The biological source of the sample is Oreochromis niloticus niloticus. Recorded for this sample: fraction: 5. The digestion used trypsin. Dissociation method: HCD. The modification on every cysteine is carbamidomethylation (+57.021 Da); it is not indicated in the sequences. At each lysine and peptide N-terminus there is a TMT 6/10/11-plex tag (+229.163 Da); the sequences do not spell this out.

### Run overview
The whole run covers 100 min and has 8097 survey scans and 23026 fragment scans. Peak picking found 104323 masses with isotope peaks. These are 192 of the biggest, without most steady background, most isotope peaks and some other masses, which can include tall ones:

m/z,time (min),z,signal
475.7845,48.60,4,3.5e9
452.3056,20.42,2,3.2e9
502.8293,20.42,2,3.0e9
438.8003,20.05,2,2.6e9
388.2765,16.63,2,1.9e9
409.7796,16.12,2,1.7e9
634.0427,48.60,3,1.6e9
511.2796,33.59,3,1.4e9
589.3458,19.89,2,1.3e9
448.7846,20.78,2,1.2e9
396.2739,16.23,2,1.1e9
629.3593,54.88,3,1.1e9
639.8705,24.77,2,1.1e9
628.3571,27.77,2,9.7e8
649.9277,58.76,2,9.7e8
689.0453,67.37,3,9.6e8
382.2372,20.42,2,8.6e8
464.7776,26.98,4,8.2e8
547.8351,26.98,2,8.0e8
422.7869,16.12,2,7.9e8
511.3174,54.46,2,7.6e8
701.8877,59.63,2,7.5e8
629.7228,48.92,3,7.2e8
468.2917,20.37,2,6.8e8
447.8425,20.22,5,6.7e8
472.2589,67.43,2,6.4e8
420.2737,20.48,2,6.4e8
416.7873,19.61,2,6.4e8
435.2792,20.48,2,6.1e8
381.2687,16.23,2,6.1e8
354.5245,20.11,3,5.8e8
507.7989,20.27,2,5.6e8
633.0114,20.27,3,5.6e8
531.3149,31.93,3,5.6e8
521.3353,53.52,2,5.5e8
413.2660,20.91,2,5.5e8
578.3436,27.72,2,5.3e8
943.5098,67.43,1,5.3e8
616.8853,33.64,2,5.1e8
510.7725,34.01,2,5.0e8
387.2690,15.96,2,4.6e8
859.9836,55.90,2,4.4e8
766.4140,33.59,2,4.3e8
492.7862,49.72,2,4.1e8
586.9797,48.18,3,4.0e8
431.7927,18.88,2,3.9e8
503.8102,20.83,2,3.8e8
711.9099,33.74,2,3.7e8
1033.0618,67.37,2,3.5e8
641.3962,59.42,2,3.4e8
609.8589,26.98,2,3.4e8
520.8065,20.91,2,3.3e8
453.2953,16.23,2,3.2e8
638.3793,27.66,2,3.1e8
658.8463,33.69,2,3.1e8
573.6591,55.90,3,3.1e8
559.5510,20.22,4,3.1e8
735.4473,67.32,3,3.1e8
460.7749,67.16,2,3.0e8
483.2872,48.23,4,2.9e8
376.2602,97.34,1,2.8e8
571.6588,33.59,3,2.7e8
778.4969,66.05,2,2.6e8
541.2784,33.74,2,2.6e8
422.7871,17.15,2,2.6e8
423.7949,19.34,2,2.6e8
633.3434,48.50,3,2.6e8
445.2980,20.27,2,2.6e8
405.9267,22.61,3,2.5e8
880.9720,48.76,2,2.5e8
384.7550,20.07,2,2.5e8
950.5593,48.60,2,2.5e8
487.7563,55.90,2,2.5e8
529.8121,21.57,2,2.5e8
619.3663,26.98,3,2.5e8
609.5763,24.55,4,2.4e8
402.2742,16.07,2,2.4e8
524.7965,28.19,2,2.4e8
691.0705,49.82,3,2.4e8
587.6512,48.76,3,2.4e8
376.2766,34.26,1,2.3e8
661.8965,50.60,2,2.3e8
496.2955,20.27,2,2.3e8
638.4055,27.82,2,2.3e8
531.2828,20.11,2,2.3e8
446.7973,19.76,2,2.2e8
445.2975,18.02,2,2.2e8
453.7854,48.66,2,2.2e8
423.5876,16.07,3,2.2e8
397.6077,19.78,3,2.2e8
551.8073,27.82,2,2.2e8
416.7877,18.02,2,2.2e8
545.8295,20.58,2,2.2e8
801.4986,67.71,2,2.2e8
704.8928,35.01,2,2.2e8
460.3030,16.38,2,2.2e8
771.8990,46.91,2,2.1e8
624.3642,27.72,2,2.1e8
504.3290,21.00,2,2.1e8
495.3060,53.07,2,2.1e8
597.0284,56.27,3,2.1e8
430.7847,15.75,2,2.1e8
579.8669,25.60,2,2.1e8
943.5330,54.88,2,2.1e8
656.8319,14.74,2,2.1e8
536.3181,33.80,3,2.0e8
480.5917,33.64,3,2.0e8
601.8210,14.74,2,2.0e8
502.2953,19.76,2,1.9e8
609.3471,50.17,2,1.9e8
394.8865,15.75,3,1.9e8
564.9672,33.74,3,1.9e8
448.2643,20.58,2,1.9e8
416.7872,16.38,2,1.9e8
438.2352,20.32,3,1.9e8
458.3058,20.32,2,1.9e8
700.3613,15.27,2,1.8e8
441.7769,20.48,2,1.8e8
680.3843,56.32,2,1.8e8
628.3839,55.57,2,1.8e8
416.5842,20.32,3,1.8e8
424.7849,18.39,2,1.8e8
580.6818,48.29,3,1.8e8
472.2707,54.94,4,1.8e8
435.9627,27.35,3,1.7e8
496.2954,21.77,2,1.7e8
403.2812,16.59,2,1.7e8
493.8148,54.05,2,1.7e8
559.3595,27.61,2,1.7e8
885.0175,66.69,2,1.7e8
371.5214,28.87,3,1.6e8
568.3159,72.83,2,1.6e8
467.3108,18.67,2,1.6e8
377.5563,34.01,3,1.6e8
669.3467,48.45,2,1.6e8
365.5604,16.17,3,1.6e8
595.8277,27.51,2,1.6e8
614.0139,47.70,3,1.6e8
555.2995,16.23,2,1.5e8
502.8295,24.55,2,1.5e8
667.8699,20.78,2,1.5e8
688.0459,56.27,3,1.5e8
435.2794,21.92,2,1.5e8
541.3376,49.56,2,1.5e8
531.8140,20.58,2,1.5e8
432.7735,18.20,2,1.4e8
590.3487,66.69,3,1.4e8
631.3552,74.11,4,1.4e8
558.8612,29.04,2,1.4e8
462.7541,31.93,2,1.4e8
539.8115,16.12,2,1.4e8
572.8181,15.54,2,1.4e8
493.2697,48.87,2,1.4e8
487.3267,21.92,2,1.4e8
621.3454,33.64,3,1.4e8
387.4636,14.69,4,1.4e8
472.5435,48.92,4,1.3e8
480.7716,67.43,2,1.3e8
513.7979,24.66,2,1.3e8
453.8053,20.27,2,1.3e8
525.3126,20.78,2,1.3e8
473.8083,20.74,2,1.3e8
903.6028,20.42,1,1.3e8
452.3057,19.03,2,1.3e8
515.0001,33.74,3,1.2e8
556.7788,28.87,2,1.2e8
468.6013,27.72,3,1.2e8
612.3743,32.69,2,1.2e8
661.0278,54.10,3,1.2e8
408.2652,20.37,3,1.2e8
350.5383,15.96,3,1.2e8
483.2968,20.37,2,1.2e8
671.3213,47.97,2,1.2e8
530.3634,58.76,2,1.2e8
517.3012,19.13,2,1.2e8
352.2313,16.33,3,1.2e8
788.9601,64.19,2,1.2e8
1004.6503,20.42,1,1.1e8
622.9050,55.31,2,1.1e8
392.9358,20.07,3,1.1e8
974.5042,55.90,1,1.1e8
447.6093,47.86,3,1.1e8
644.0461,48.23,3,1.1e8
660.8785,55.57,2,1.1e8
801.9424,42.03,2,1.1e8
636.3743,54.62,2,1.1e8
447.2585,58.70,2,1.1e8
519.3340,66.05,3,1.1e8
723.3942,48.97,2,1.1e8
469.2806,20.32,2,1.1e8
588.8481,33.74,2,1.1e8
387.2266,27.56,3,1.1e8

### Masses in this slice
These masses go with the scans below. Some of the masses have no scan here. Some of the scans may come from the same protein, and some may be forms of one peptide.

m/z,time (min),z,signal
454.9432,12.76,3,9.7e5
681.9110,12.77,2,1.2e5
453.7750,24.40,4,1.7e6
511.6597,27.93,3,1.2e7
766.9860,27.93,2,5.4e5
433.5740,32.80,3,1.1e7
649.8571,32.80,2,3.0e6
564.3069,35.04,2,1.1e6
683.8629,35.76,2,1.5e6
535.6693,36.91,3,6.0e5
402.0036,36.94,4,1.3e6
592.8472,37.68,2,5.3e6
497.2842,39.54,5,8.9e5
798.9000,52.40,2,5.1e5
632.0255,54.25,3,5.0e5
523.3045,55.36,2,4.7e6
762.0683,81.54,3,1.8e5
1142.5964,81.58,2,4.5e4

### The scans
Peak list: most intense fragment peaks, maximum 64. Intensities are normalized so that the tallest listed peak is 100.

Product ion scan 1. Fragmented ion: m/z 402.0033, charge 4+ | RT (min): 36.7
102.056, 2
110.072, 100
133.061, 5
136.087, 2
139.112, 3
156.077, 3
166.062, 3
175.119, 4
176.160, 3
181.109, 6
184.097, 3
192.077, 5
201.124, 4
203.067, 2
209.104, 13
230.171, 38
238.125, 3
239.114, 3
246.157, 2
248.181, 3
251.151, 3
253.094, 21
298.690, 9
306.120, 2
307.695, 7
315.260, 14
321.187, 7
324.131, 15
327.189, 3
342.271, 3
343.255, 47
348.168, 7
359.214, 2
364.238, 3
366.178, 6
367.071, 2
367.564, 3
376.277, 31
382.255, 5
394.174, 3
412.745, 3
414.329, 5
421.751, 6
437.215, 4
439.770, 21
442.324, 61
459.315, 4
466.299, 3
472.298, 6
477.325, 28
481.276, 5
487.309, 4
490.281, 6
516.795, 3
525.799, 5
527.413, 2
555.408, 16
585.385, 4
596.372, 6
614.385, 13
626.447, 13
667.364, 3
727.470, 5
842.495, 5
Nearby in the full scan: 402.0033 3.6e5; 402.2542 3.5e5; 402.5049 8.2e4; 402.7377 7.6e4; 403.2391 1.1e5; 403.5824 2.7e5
Peak assignments: 376.277 -> y1, 477.325 -> y2, 614.385 -> y3, 307.695 -> y3²⁺, 727.470 -> y4, 364.238 -> y4²⁺, 842.495 -> y5, 421.751 -> y5²⁺, 490.281 -> y6²⁺, 327.189 -> y6³⁺, 525.799 -> y7²⁺, 343.255 -> b1, 442.324 -> b2, 555.408 -> b3, 626.447 -> b4, 382.255 -> b5²⁺, 439.770 -> b6²⁺, 459.315 -> y2-H2O, 596.372 -> y3-H2O, 298.690 -> y3-H2O²⁺, 412.745 -> y5-H2O²⁺, 481.276 -> y6-H2O²⁺, 516.795 -> y7-H2O²⁺, 487.309 -> b7-H2O²⁺, 315.260 -> a1, 414.329 -> a2, 527.413 -> a3, 181.109 -> internal AH-CO, 209.104 -> internal AH, 239.114 -> internal HT, 251.151 -> internal IH, 253.094 -> internal HD, 324.131 -> internal AHD, 366.178 -> internal HDI, 437.215 -> internal IAHD, 110.072 -> imm H, 230.171 -> whole tag
Call: IVIAHDIHTK (high)

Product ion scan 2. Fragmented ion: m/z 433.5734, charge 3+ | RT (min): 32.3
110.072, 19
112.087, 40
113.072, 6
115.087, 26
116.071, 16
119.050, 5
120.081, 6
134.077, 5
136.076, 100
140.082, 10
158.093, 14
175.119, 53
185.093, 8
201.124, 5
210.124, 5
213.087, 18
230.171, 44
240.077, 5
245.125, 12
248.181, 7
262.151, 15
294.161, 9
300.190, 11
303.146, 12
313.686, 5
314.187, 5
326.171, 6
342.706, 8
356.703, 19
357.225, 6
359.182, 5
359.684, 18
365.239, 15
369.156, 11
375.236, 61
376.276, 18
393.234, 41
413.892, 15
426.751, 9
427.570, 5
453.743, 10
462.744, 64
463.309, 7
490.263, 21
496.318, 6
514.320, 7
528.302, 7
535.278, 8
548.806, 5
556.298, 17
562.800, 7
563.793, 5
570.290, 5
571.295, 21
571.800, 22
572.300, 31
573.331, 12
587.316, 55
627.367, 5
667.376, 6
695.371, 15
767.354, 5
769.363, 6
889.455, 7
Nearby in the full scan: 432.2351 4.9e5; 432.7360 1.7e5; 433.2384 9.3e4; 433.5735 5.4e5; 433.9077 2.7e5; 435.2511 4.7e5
Peak assignments: 175.119 -> y1, 262.151 -> y2, 375.236 -> y3, 490.263 -> y4, 587.316 -> y5, 294.161 -> y5²⁺, 453.743 -> y7²⁺, 393.234 -> b1, 556.298 -> b2, 356.703 -> b3²⁺, 462.744 -> b5²⁺, 562.800 -> b7²⁺, 158.093 -> y1-NH3, 245.125 -> y2-NH3, 357.225 -> y3-H2O, 570.290 -> y5-NH3, 889.455 -> y7-NH3, 695.371 -> b3-NH3, 365.239 -> a1, 528.302 -> a2, 427.570 -> parent-H2O³⁺, 185.093 -> internal PD-CO, 201.124 -> internal LS, 213.087 -> internal PD, 326.171 -> internal PDL, 112.087 -> imm R-NH3, 136.076 -> imm Y, 230.171 -> whole tag
Call: YYRPDLSR (high)

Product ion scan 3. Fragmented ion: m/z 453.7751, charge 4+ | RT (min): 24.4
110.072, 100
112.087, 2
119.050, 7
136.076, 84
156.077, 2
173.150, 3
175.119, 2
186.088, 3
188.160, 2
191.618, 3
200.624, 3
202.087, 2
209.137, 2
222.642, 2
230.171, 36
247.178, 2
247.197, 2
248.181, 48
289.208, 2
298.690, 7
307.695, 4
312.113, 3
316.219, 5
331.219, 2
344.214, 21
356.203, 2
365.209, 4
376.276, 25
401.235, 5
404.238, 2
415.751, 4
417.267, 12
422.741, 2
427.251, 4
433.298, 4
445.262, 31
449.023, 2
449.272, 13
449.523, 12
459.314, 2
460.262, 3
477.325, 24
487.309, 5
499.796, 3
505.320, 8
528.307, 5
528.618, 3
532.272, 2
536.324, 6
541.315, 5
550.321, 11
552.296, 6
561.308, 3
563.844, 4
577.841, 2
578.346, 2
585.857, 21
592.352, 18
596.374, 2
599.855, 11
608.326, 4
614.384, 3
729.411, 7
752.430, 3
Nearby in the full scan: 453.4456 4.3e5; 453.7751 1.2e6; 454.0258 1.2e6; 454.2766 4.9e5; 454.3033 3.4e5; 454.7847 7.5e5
Peak assignments: 376.276 -> y1, 477.325 -> y2, 614.384 -> y3, 307.695 -> y3²⁺, 331.219 -> b1, 460.262 -> b2, 561.308 -> b3, 415.751 -> b5²⁺, 499.796 -> b7²⁺, 550.321 -> b8²⁺, 599.855 -> b9²⁺, 459.314 -> y2-H2O, 596.374 -> y3-H2O, 298.690 -> y3-H2O²⁺, 541.315 -> b8-H2O²⁺, 449.272 -> parent-H2O⁴⁺, 449.523 -> parent-NH3⁴⁺, 110.072 -> imm H, 112.087 -> imm R-NH3, 230.171 -> whole tag
Call: TETIRPATVHTK (high)

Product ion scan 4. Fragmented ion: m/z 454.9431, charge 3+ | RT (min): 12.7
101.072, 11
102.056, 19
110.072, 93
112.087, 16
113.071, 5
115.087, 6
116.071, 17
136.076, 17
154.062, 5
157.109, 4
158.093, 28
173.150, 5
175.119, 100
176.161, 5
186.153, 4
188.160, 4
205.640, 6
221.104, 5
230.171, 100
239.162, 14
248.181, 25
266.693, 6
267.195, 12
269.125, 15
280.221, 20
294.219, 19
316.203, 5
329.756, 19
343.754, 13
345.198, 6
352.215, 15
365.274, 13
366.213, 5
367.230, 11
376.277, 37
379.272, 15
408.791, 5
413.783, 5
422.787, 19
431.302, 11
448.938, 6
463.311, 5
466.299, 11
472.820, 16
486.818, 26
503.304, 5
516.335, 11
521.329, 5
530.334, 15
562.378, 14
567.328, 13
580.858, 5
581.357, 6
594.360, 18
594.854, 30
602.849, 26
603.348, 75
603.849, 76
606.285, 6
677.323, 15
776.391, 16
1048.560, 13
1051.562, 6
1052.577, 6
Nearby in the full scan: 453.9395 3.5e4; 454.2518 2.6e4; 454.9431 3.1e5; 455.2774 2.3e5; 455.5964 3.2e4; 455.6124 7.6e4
Peak assignments: 175.119 -> y1, 606.285 -> y5, 677.323 -> y6, 776.391 -> y7, 294.219 -> b1²⁺, 343.754 -> b2²⁺, 379.272 -> b3²⁺, 422.787 -> b4²⁺, 486.818 -> b5²⁺, 530.334 -> b6²⁺, 594.854 -> b7²⁺, 157.109 -> y1-H2O, 158.093 -> y1-NH3, 413.783 -> b4-H2O²⁺, 521.329 -> b6-H2O²⁺, 448.938 -> parent-H2O³⁺, 101.072 -> imm Q, 102.056 -> imm E, 112.087 -> imm R-NH3, 230.171 -> whole tag
Call: KVASQSER (high)

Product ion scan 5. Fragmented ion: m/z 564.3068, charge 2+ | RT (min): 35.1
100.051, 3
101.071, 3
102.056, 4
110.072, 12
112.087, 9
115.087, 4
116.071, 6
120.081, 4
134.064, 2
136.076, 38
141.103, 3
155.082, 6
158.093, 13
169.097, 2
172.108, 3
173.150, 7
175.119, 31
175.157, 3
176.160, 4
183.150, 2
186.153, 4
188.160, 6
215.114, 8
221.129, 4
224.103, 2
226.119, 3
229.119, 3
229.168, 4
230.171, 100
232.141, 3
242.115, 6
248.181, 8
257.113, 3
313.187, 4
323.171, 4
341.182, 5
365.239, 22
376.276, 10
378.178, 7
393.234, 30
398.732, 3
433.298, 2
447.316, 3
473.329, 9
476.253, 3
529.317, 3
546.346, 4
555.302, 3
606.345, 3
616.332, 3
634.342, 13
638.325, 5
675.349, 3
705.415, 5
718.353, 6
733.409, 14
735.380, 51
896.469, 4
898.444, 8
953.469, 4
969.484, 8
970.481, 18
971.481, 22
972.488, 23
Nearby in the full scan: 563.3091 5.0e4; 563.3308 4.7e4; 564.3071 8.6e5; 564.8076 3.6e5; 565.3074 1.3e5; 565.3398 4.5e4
Peak assignments: -
Call: no peptide assigned

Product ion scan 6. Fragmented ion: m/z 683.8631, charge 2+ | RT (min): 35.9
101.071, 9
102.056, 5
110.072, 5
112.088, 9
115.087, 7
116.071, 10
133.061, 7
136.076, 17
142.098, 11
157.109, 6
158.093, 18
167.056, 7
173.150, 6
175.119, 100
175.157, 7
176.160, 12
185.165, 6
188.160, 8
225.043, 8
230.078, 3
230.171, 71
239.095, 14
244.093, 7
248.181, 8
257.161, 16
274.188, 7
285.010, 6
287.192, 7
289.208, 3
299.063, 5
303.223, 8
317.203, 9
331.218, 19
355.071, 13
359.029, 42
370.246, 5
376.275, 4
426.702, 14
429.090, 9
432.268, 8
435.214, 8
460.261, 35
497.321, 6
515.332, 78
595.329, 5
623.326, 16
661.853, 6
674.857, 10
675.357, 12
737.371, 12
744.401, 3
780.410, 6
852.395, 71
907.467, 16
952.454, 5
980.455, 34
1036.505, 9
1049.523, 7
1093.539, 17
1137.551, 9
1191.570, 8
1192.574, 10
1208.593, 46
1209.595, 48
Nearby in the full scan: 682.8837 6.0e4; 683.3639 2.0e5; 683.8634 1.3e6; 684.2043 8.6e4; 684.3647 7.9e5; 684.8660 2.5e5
Peak assignments: 175.119 -> y1, 274.188 -> y2, 515.332 -> y4, 744.401 -> y6, 907.467 -> y7, 1036.505 -> y8, 331.218 -> b1, 460.261 -> b2, 623.326 -> b3, 737.371 -> b4, 852.395 -> b5, 980.455 -> b6, 1093.539 -> b7, 157.109 -> y1-H2O, 158.093 -> y1-NH3, 257.161 -> y2-NH3, 370.246 -> y3-NH3, 497.321 -> y4-H2O, 303.223 -> a1, 432.268 -> a2, 595.329 -> a3, 952.454 -> a6, 674.857 -> parent-H2O²⁺, 230.078 -> internal ND, 244.093 -> internal DQ, 101.071 -> imm Q, 102.056 -> imm E, 112.088 -> imm R-NH3, 136.076 -> imm Y, 230.171 -> whole tag, 675.357 -> parent-H2O²⁺ iso1
Call: TEYNDQLVR (high)

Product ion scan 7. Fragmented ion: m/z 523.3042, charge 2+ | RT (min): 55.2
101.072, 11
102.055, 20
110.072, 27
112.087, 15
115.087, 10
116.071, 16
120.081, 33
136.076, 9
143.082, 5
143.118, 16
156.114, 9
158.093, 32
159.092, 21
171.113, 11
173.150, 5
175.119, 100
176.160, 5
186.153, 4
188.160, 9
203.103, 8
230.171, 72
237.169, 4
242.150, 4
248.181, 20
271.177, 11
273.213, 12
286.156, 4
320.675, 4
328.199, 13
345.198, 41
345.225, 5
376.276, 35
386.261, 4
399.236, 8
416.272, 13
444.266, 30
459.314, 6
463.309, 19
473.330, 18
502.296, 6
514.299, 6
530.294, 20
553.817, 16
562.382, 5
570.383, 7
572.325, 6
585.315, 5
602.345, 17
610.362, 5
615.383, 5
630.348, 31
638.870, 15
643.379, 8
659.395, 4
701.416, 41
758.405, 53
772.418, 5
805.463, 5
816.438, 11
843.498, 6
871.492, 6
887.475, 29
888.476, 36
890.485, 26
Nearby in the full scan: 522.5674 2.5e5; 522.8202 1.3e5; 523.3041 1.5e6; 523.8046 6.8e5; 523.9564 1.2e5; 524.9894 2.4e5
Peak assignments: 175.119 -> y1, 345.225 -> y3, 602.345 -> y5, 701.416 -> y6, 345.198 -> b1, 444.266 -> b2, 630.348 -> b3, 758.405 -> b5, 871.492 -> b6, 158.093 -> y1-NH3, 271.177 -> y2-NH3, 328.199 -> y3-NH3, 399.236 -> y4-NH3, 585.315 -> y5-NH3, 416.272 -> a2, 843.498 -> a6, 514.299 -> parent-H2O²⁺, 143.118 -> internal GL-CO, 171.113 -> internal GL, 242.150 -> internal AGL, 286.156 -> internal VW, 112.087 -> imm R-NH3, 159.092 -> imm W, 230.171 -> whole tag
Call: DVWAGLR (high)

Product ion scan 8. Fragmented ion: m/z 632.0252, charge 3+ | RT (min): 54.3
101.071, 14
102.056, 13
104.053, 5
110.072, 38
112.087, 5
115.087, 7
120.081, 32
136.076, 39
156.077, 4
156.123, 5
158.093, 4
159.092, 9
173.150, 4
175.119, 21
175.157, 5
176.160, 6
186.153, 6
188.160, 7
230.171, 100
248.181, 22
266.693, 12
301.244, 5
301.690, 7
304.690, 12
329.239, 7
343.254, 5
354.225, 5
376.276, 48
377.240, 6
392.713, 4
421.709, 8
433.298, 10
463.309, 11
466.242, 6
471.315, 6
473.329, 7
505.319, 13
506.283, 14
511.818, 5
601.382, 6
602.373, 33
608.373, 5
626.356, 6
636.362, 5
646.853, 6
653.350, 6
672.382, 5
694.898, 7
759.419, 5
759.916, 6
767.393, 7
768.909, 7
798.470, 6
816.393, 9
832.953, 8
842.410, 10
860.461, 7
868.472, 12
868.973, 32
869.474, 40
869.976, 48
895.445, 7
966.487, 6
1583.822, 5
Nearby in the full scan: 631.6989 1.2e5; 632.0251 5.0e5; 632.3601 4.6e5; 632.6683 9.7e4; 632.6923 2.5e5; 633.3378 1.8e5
Peak assignments: 376.276 -> y1, 505.319 -> y2, 602.373 -> y3, 301.690 -> y3²⁺, 694.898 -> y10²⁺, 759.419 -> y11²⁺, 377.240 -> b1, 506.283 -> b2, 653.350 -> b3, 767.393 -> b4, 895.445 -> b5, 966.487 -> b6, 646.853 -> b9²⁺, 798.470 -> y5-NH3, 626.356 -> parent-NH3³⁺, 101.071 -> imm Q, 102.056 -> imm E, 112.087 -> imm R-NH3, 120.081 -> imm F, 230.171 -> whole tag, 759.916 -> y11²⁺ iso1
Call: FEFNQALGRPEK (high)

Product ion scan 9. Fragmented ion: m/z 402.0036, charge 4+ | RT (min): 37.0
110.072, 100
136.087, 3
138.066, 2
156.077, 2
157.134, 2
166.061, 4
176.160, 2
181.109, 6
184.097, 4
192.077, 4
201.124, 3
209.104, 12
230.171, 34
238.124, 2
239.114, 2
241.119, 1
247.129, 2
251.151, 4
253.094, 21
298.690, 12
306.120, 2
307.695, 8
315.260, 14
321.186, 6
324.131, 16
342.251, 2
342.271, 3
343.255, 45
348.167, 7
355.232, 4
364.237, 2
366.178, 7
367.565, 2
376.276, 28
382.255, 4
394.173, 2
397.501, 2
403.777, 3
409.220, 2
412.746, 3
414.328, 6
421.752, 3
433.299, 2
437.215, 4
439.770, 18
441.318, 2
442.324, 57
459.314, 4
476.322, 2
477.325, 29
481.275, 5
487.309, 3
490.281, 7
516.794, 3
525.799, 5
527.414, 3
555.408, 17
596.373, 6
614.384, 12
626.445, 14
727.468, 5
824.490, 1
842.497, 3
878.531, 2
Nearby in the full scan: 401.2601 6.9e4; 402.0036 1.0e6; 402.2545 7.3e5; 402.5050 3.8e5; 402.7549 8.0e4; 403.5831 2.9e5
Same precursor as scan 1 and at about the same time. The peaks in common include that scan's y3, y3²⁺, y4, y4²⁺, y5, y5²⁺, y6²⁺ and y7²⁺.
Peak assignments: 376.276 -> y1, 477.325 -> y2, 614.384 -> y3, 307.695 -> y3²⁺, 727.468 -> y4, 364.237 -> y4²⁺, 842.497 -> y5, 421.752 -> y5²⁺, 490.281 -> y6²⁺, 525.799 -> y7²⁺, 343.255 -> b1, 442.324 -> b2, 555.408 -> b3, 626.445 -> b4, 382.255 -> b5²⁺, 878.531 -> b6, 439.770 -> b6²⁺, 459.314 -> y2-H2O, 596.373 -> y3-H2O, 298.690 -> y3-H2O²⁺, 355.232 -> y4-H2O²⁺, 824.490 -> y5-H2O, 412.746 -> y5-H2O²⁺, 481.275 -> y6-H2O²⁺, 516.794 -> y7-H2O²⁺, 487.309 -> b7-H2O²⁺, 315.260 -> a1, 414.328 -> a2, 527.414 -> a3, 397.501 -> parent-H2O⁴⁺, 181.109 -> internal AH-CO, 209.104 -> internal AH, 239.114 -> internal HT, 251.151 -> internal IH, 253.094 -> internal HD, 324.131 -> internal AHD, 366.178 -> internal HDI, 437.215 -> internal IAHD, 110.072 -> imm H, 230.171 -> whole tag
Call: IVIAHDIHTK (high)

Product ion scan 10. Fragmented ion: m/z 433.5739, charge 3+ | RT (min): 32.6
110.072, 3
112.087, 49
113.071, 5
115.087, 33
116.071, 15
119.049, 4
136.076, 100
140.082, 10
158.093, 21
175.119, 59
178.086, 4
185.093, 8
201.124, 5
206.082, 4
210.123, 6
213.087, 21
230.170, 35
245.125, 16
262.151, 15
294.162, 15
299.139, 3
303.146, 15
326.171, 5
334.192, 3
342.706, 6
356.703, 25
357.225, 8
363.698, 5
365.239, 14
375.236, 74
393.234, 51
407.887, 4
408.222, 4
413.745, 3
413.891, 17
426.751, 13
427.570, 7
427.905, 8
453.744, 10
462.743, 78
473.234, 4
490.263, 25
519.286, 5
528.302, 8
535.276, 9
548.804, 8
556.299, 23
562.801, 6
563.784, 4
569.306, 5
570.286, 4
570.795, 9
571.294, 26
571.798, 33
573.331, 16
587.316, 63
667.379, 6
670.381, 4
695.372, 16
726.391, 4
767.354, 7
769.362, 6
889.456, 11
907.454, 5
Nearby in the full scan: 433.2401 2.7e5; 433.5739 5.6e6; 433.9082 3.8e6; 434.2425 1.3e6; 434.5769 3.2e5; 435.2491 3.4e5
Same precursor as scan 2 and at about the same time. The peaks in common include scan 2's b7²⁺, y1, y2, y3, y4, y5, y5²⁺ and y7²⁺.
Peak assignments: 175.119 -> y1, 262.151 -> y2, 375.236 -> y3, 490.263 -> y4, 587.316 -> y5, 294.162 -> y5²⁺, 453.744 -> y7²⁺, 393.234 -> b1, 556.299 -> b2, 356.703 -> b3²⁺, 462.743 -> b5²⁺, 519.286 -> b6²⁺, 562.801 -> b7²⁺, 158.093 -> y1-NH3, 245.125 -> y2-NH3, 357.225 -> y3-H2O, 473.234 -> y4-NH3, 569.306 -> y5-H2O, 570.286 -> y5-NH3, 726.391 -> y6-NH3, 363.698 -> y6-NH3²⁺, 889.456 -> y7-NH3, 695.372 -> b3-NH3, 907.454 -> b5-NH3, 365.239 -> a1, 528.302 -> a2, 427.570 -> parent-H2O³⁺, 185.093 -> internal PD-CO, 201.124 -> internal LS, 213.087 -> internal PD, 326.171 -> internal PDL, 112.087 -> imm R-NH3, 136.076 -> imm Y, 230.170 -> whole tag, 427.905 -> parent-H2O³⁺ iso1
Call: YYRPDLSR (high)

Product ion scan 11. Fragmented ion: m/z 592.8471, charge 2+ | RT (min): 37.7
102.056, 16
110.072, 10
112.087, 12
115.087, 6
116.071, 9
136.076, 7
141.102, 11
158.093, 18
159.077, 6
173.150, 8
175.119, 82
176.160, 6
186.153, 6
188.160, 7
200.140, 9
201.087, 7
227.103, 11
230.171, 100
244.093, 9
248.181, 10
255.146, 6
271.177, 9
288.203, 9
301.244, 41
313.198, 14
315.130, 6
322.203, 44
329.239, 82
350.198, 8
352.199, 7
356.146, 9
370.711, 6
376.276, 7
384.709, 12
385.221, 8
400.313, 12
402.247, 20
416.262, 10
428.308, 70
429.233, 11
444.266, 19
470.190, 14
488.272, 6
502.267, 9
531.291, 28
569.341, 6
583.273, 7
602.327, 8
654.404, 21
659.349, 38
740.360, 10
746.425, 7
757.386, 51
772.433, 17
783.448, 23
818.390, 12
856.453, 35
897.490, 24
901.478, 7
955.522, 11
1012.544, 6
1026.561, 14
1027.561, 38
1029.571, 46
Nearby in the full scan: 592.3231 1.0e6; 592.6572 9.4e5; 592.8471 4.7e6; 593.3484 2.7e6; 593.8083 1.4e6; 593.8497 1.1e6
Peak assignments: 175.119 -> y1, 288.203 -> y2, 402.247 -> y3, 531.291 -> y4, 757.386 -> y6, 856.453 -> y7, 329.239 -> b1, 428.308 -> b2, 654.404 -> b4, 783.448 -> b5, 897.490 -> b6, 158.093 -> y1-NH3, 271.177 -> y2-NH3, 385.221 -> y3-NH3, 740.360 -> y6-NH3, 301.244 -> a1, 400.313 -> a2, 227.103 -> internal PE, 244.093 -> internal EN, 356.146 -> internal PEE, 470.190 -> internal PEEN, 583.273 -> internal PEENI, 102.056 -> imm E, 112.087 -> imm R-NH3, 230.171 -> whole tag
Call: VVPEENIR (high)

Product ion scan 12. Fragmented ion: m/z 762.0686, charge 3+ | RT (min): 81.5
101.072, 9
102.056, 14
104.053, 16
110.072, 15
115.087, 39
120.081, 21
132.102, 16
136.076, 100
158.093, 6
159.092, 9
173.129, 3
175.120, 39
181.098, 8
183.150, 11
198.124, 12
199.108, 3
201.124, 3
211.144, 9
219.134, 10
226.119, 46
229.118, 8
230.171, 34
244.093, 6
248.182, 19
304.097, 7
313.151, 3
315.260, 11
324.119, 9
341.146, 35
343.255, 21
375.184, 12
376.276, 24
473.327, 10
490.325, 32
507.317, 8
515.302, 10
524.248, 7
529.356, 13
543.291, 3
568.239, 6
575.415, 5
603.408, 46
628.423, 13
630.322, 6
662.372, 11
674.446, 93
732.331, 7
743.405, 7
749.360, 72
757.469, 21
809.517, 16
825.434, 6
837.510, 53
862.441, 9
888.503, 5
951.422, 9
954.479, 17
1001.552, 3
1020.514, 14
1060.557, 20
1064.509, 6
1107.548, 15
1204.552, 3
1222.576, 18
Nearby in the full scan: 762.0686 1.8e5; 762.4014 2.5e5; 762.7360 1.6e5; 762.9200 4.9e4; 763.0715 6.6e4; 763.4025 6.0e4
Peak assignments: 175.120 -> y1, 524.248 -> y4, 749.360 -> y6, 375.184 -> y6²⁺, 862.441 -> y7, 1020.514 -> y9, 1107.548 -> y10, 1222.576 -> y11, 343.255 -> b1, 490.325 -> b2, 603.408 -> b3, 674.446 -> b4, 837.510 -> b5, 158.093 -> y1-NH3, 732.331 -> y6-NH3, 1204.552 -> y11-H2O, 315.260 -> a1, 575.415 -> a3, 809.517 -> a5, 183.150 -> internal LP-CO, 198.124 -> internal PQ-CO, 211.144 -> internal LP, 226.119 -> internal PQ, 244.093 -> internal QD, 313.151 -> internal PQS, 341.146 -> internal PQD, 101.072 -> imm Q, 120.081 -> imm F, 136.076 -> imm Y, 230.171 -> whole tag
Call: LFLAYPQDSGTLPQSFDR (high)

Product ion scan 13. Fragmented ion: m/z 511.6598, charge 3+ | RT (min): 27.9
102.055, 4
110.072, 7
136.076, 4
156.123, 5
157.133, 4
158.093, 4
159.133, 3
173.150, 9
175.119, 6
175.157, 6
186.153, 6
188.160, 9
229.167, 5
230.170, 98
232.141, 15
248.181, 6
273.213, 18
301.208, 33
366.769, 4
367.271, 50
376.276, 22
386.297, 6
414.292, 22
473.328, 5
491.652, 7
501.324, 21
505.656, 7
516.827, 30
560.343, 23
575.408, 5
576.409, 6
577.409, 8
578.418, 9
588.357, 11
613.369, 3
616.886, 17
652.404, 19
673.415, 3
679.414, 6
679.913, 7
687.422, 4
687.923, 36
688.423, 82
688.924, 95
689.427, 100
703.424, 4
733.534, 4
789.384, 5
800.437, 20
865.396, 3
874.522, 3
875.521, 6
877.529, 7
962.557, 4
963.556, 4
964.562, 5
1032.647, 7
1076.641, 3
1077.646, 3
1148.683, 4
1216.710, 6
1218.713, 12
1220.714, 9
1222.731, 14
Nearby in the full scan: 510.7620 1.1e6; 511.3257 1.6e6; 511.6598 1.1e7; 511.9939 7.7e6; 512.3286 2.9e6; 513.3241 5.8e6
Peak assignments: 376.276 -> y1, 733.534 -> y2, 367.271 -> y2²⁺, 1032.647 -> y5, 516.827 -> y5²⁺, 560.343 -> y6²⁺, 616.886 -> y7²⁺, 301.208 -> b1, 414.292 -> b2, 501.324 -> b3, 800.437 -> b6, 273.213 -> a1, 386.297 -> a2, 473.328 -> a3, 505.656 -> parent-H2O³⁺, 230.170 -> whole tag
Call: ALSPSDKK (high)

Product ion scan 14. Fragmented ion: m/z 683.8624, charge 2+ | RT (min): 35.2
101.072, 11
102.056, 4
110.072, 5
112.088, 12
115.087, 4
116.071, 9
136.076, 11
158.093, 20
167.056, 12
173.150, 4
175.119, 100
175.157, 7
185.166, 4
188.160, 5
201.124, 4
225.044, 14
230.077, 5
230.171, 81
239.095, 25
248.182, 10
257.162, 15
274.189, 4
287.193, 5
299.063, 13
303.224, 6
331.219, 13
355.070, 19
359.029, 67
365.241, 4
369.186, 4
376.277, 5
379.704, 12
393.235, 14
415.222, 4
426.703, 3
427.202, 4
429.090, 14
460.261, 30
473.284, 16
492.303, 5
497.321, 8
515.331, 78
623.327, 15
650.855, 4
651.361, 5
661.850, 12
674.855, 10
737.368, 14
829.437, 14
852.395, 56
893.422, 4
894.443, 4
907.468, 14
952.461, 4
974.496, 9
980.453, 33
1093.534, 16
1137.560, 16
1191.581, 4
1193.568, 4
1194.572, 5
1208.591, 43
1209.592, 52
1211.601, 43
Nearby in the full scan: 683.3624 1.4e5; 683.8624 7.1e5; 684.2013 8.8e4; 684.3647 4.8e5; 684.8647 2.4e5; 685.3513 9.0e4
The same precursor as scan 6. The peaks in common include that scan's b4, b5, b6, b7, y1, y2, y4 and y7.
Peak assignments: 175.119 -> y1, 274.189 -> y2, 515.331 -> y4, 907.468 -> y7, 331.219 -> b1, 460.261 -> b2, 623.327 -> b3, 737.368 -> b4, 852.395 -> b5, 980.453 -> b6, 1093.534 -> b7, 158.093 -> y1-NH3, 257.162 -> y2-NH3, 497.321 -> y4-H2O, 303.224 -> a1, 952.461 -> a6, 674.855 -> parent-H2O²⁺, 230.077 -> internal ND, 101.072 -> imm Q, 102.056 -> imm E, 112.088 -> imm R-NH3, 136.076 -> imm Y, 230.171 -> whole tag
Call: TEYNDQLVR (high)

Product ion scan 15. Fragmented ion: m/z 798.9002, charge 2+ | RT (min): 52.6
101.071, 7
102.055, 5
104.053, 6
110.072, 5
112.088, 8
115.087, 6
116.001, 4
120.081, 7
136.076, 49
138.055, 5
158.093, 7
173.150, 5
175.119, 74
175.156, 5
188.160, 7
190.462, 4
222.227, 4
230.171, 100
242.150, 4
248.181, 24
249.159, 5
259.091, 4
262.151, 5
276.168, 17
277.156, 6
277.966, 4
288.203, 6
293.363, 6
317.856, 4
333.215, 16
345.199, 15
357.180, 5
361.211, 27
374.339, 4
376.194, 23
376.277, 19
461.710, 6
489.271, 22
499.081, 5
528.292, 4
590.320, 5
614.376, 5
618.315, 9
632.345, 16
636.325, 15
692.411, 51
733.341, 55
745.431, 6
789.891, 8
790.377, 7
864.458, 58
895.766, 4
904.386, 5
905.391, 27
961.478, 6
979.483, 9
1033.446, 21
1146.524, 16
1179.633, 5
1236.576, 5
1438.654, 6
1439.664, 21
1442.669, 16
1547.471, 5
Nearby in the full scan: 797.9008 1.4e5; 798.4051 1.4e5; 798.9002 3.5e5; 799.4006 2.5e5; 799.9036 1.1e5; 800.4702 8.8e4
Peak assignments: 175.119 -> y1, 288.203 -> y2, 692.411 -> y5, 864.458 -> y7, 979.483 -> y8, 1236.576 -> y10, 361.211 -> b1, 489.271 -> b2, 618.315 -> b3, 733.341 -> b4, 905.391 -> b6, 1033.446 -> b7, 1146.524 -> b8, 158.093 -> y1-NH3, 961.478 -> y8-H2O, 333.215 -> a1, 590.320 -> a3, 789.891 -> parent-H2O²⁺, 790.377 -> parent-NH3²⁺, 242.150 -> internal QL, 249.159 -> internal LY-CO, 277.156 -> internal LY, 357.180 -> internal DQL, 101.071 -> imm Q, 102.055 -> imm E, 104.053 -> imm M, 112.088 -> imm R-NH3, 136.076 -> imm Y, 230.171 -> whole tag
Call: MQEN(+0.98)GDQLYLR (high)

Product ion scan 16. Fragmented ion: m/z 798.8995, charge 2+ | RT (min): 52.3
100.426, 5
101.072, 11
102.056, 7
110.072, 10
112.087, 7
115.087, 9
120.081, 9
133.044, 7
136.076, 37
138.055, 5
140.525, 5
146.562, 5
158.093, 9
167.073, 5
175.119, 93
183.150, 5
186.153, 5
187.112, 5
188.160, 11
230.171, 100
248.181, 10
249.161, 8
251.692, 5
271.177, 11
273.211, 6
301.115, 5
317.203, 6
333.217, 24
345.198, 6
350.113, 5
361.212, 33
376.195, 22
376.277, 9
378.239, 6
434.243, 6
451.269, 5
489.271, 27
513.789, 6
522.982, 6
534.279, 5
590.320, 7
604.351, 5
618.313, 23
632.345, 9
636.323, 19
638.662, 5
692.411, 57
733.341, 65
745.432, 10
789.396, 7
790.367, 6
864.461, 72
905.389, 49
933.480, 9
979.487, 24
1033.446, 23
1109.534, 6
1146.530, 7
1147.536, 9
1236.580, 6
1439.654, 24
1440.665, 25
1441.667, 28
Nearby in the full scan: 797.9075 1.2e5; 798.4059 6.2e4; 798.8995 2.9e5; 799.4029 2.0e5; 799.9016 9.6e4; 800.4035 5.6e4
Same precursor as scan 15 and at about the same time. Recurring here: scan 15's b6, b7, b8, y1, y5, y7, y8 and y10.
Peak assignments: 175.119 -> y1, 451.269 -> y3, 692.411 -> y5, 864.461 -> y7, 979.487 -> y8, 1236.580 -> y10, 361.212 -> b1, 489.271 -> b2, 618.313 -> b3, 733.341 -> b4, 790.367 -> b5, 905.389 -> b6, 1033.446 -> b7, 1146.530 -> b8, 158.093 -> y1-NH3, 271.177 -> y2-NH3, 434.243 -> y3-NH3, 333.217 -> a1, 590.320 -> a3, 301.115 -> internal GDQ, 101.072 -> imm Q, 102.056 -> imm E, 112.087 -> imm R-NH3, 136.076 -> imm Y, 230.171 -> whole tag, 1147.536 -> b8 iso1
Call: MQEN(+0.98)GDQLYLR (high)

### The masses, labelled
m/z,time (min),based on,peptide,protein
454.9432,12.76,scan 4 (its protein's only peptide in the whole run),KVASQSER,KHSRP (rests on one peptide)
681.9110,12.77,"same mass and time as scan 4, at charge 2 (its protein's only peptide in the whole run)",KVASQSER,KHSRP (rests on one peptide)
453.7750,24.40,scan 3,TETIRPATVHTK,CPT2
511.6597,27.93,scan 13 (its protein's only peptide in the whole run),ALSPSDKK,High mobility group protein B2 (A0A669DK69) (rests on one peptide)
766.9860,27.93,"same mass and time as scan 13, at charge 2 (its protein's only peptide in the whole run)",ALSPSDKK,High mobility group protein B2 (A0A669DK69) (rests on one peptide)
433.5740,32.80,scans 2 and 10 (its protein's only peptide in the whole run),YYRPDLSR,PSMB2 (rests on one peptide)
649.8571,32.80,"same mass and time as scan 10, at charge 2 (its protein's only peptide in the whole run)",YYRPDLSR,PSMB2 (rests on one peptide)
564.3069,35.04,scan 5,unlabelled,-
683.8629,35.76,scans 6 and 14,TEYNDQLVR,CPT2
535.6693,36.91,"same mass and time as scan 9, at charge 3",IVIAHDIHTK,PTER
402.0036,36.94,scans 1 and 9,IVIAHDIHTK,PTER
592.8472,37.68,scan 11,VVPEENIR,Complement C4B (Chido/Rodgers blood group) (I3J3Z7)
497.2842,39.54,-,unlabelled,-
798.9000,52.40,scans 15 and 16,MQEN(+0.98)GDQLYLR,Complement C4B (Chido/Rodgers blood group) (I3J3Z7)
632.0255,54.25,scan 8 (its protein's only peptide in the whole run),FEFNQALGRPEK,USP25 (rests on one peptide)
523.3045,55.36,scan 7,DVWAGLR,CPT2
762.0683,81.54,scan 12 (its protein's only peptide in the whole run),LFLAYPQDSGTLPQSFDR,TBC1D17 (rests on one peptide)
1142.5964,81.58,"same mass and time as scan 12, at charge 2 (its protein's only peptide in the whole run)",LFLAYPQDSGTLPQSFDR,TBC1D17 (rests on one peptide)

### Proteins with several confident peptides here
- Scans 3, 6, 7 and 14: 3 peptides of Carnitine O-palmitoyltransferase 2, mitochondrial (CPT2, I3KSU8). These scans cover residues 156-164, 310-316 and 512-523 of its 670 residues.
- Scans 11, 15 and 16: 2 peptides of Complement C4B (Chido/Rodgers blood group) (LOC100704190, I3J3Z7). These scans cover residues 318-328 and 1082-1089 of its 1693 residues.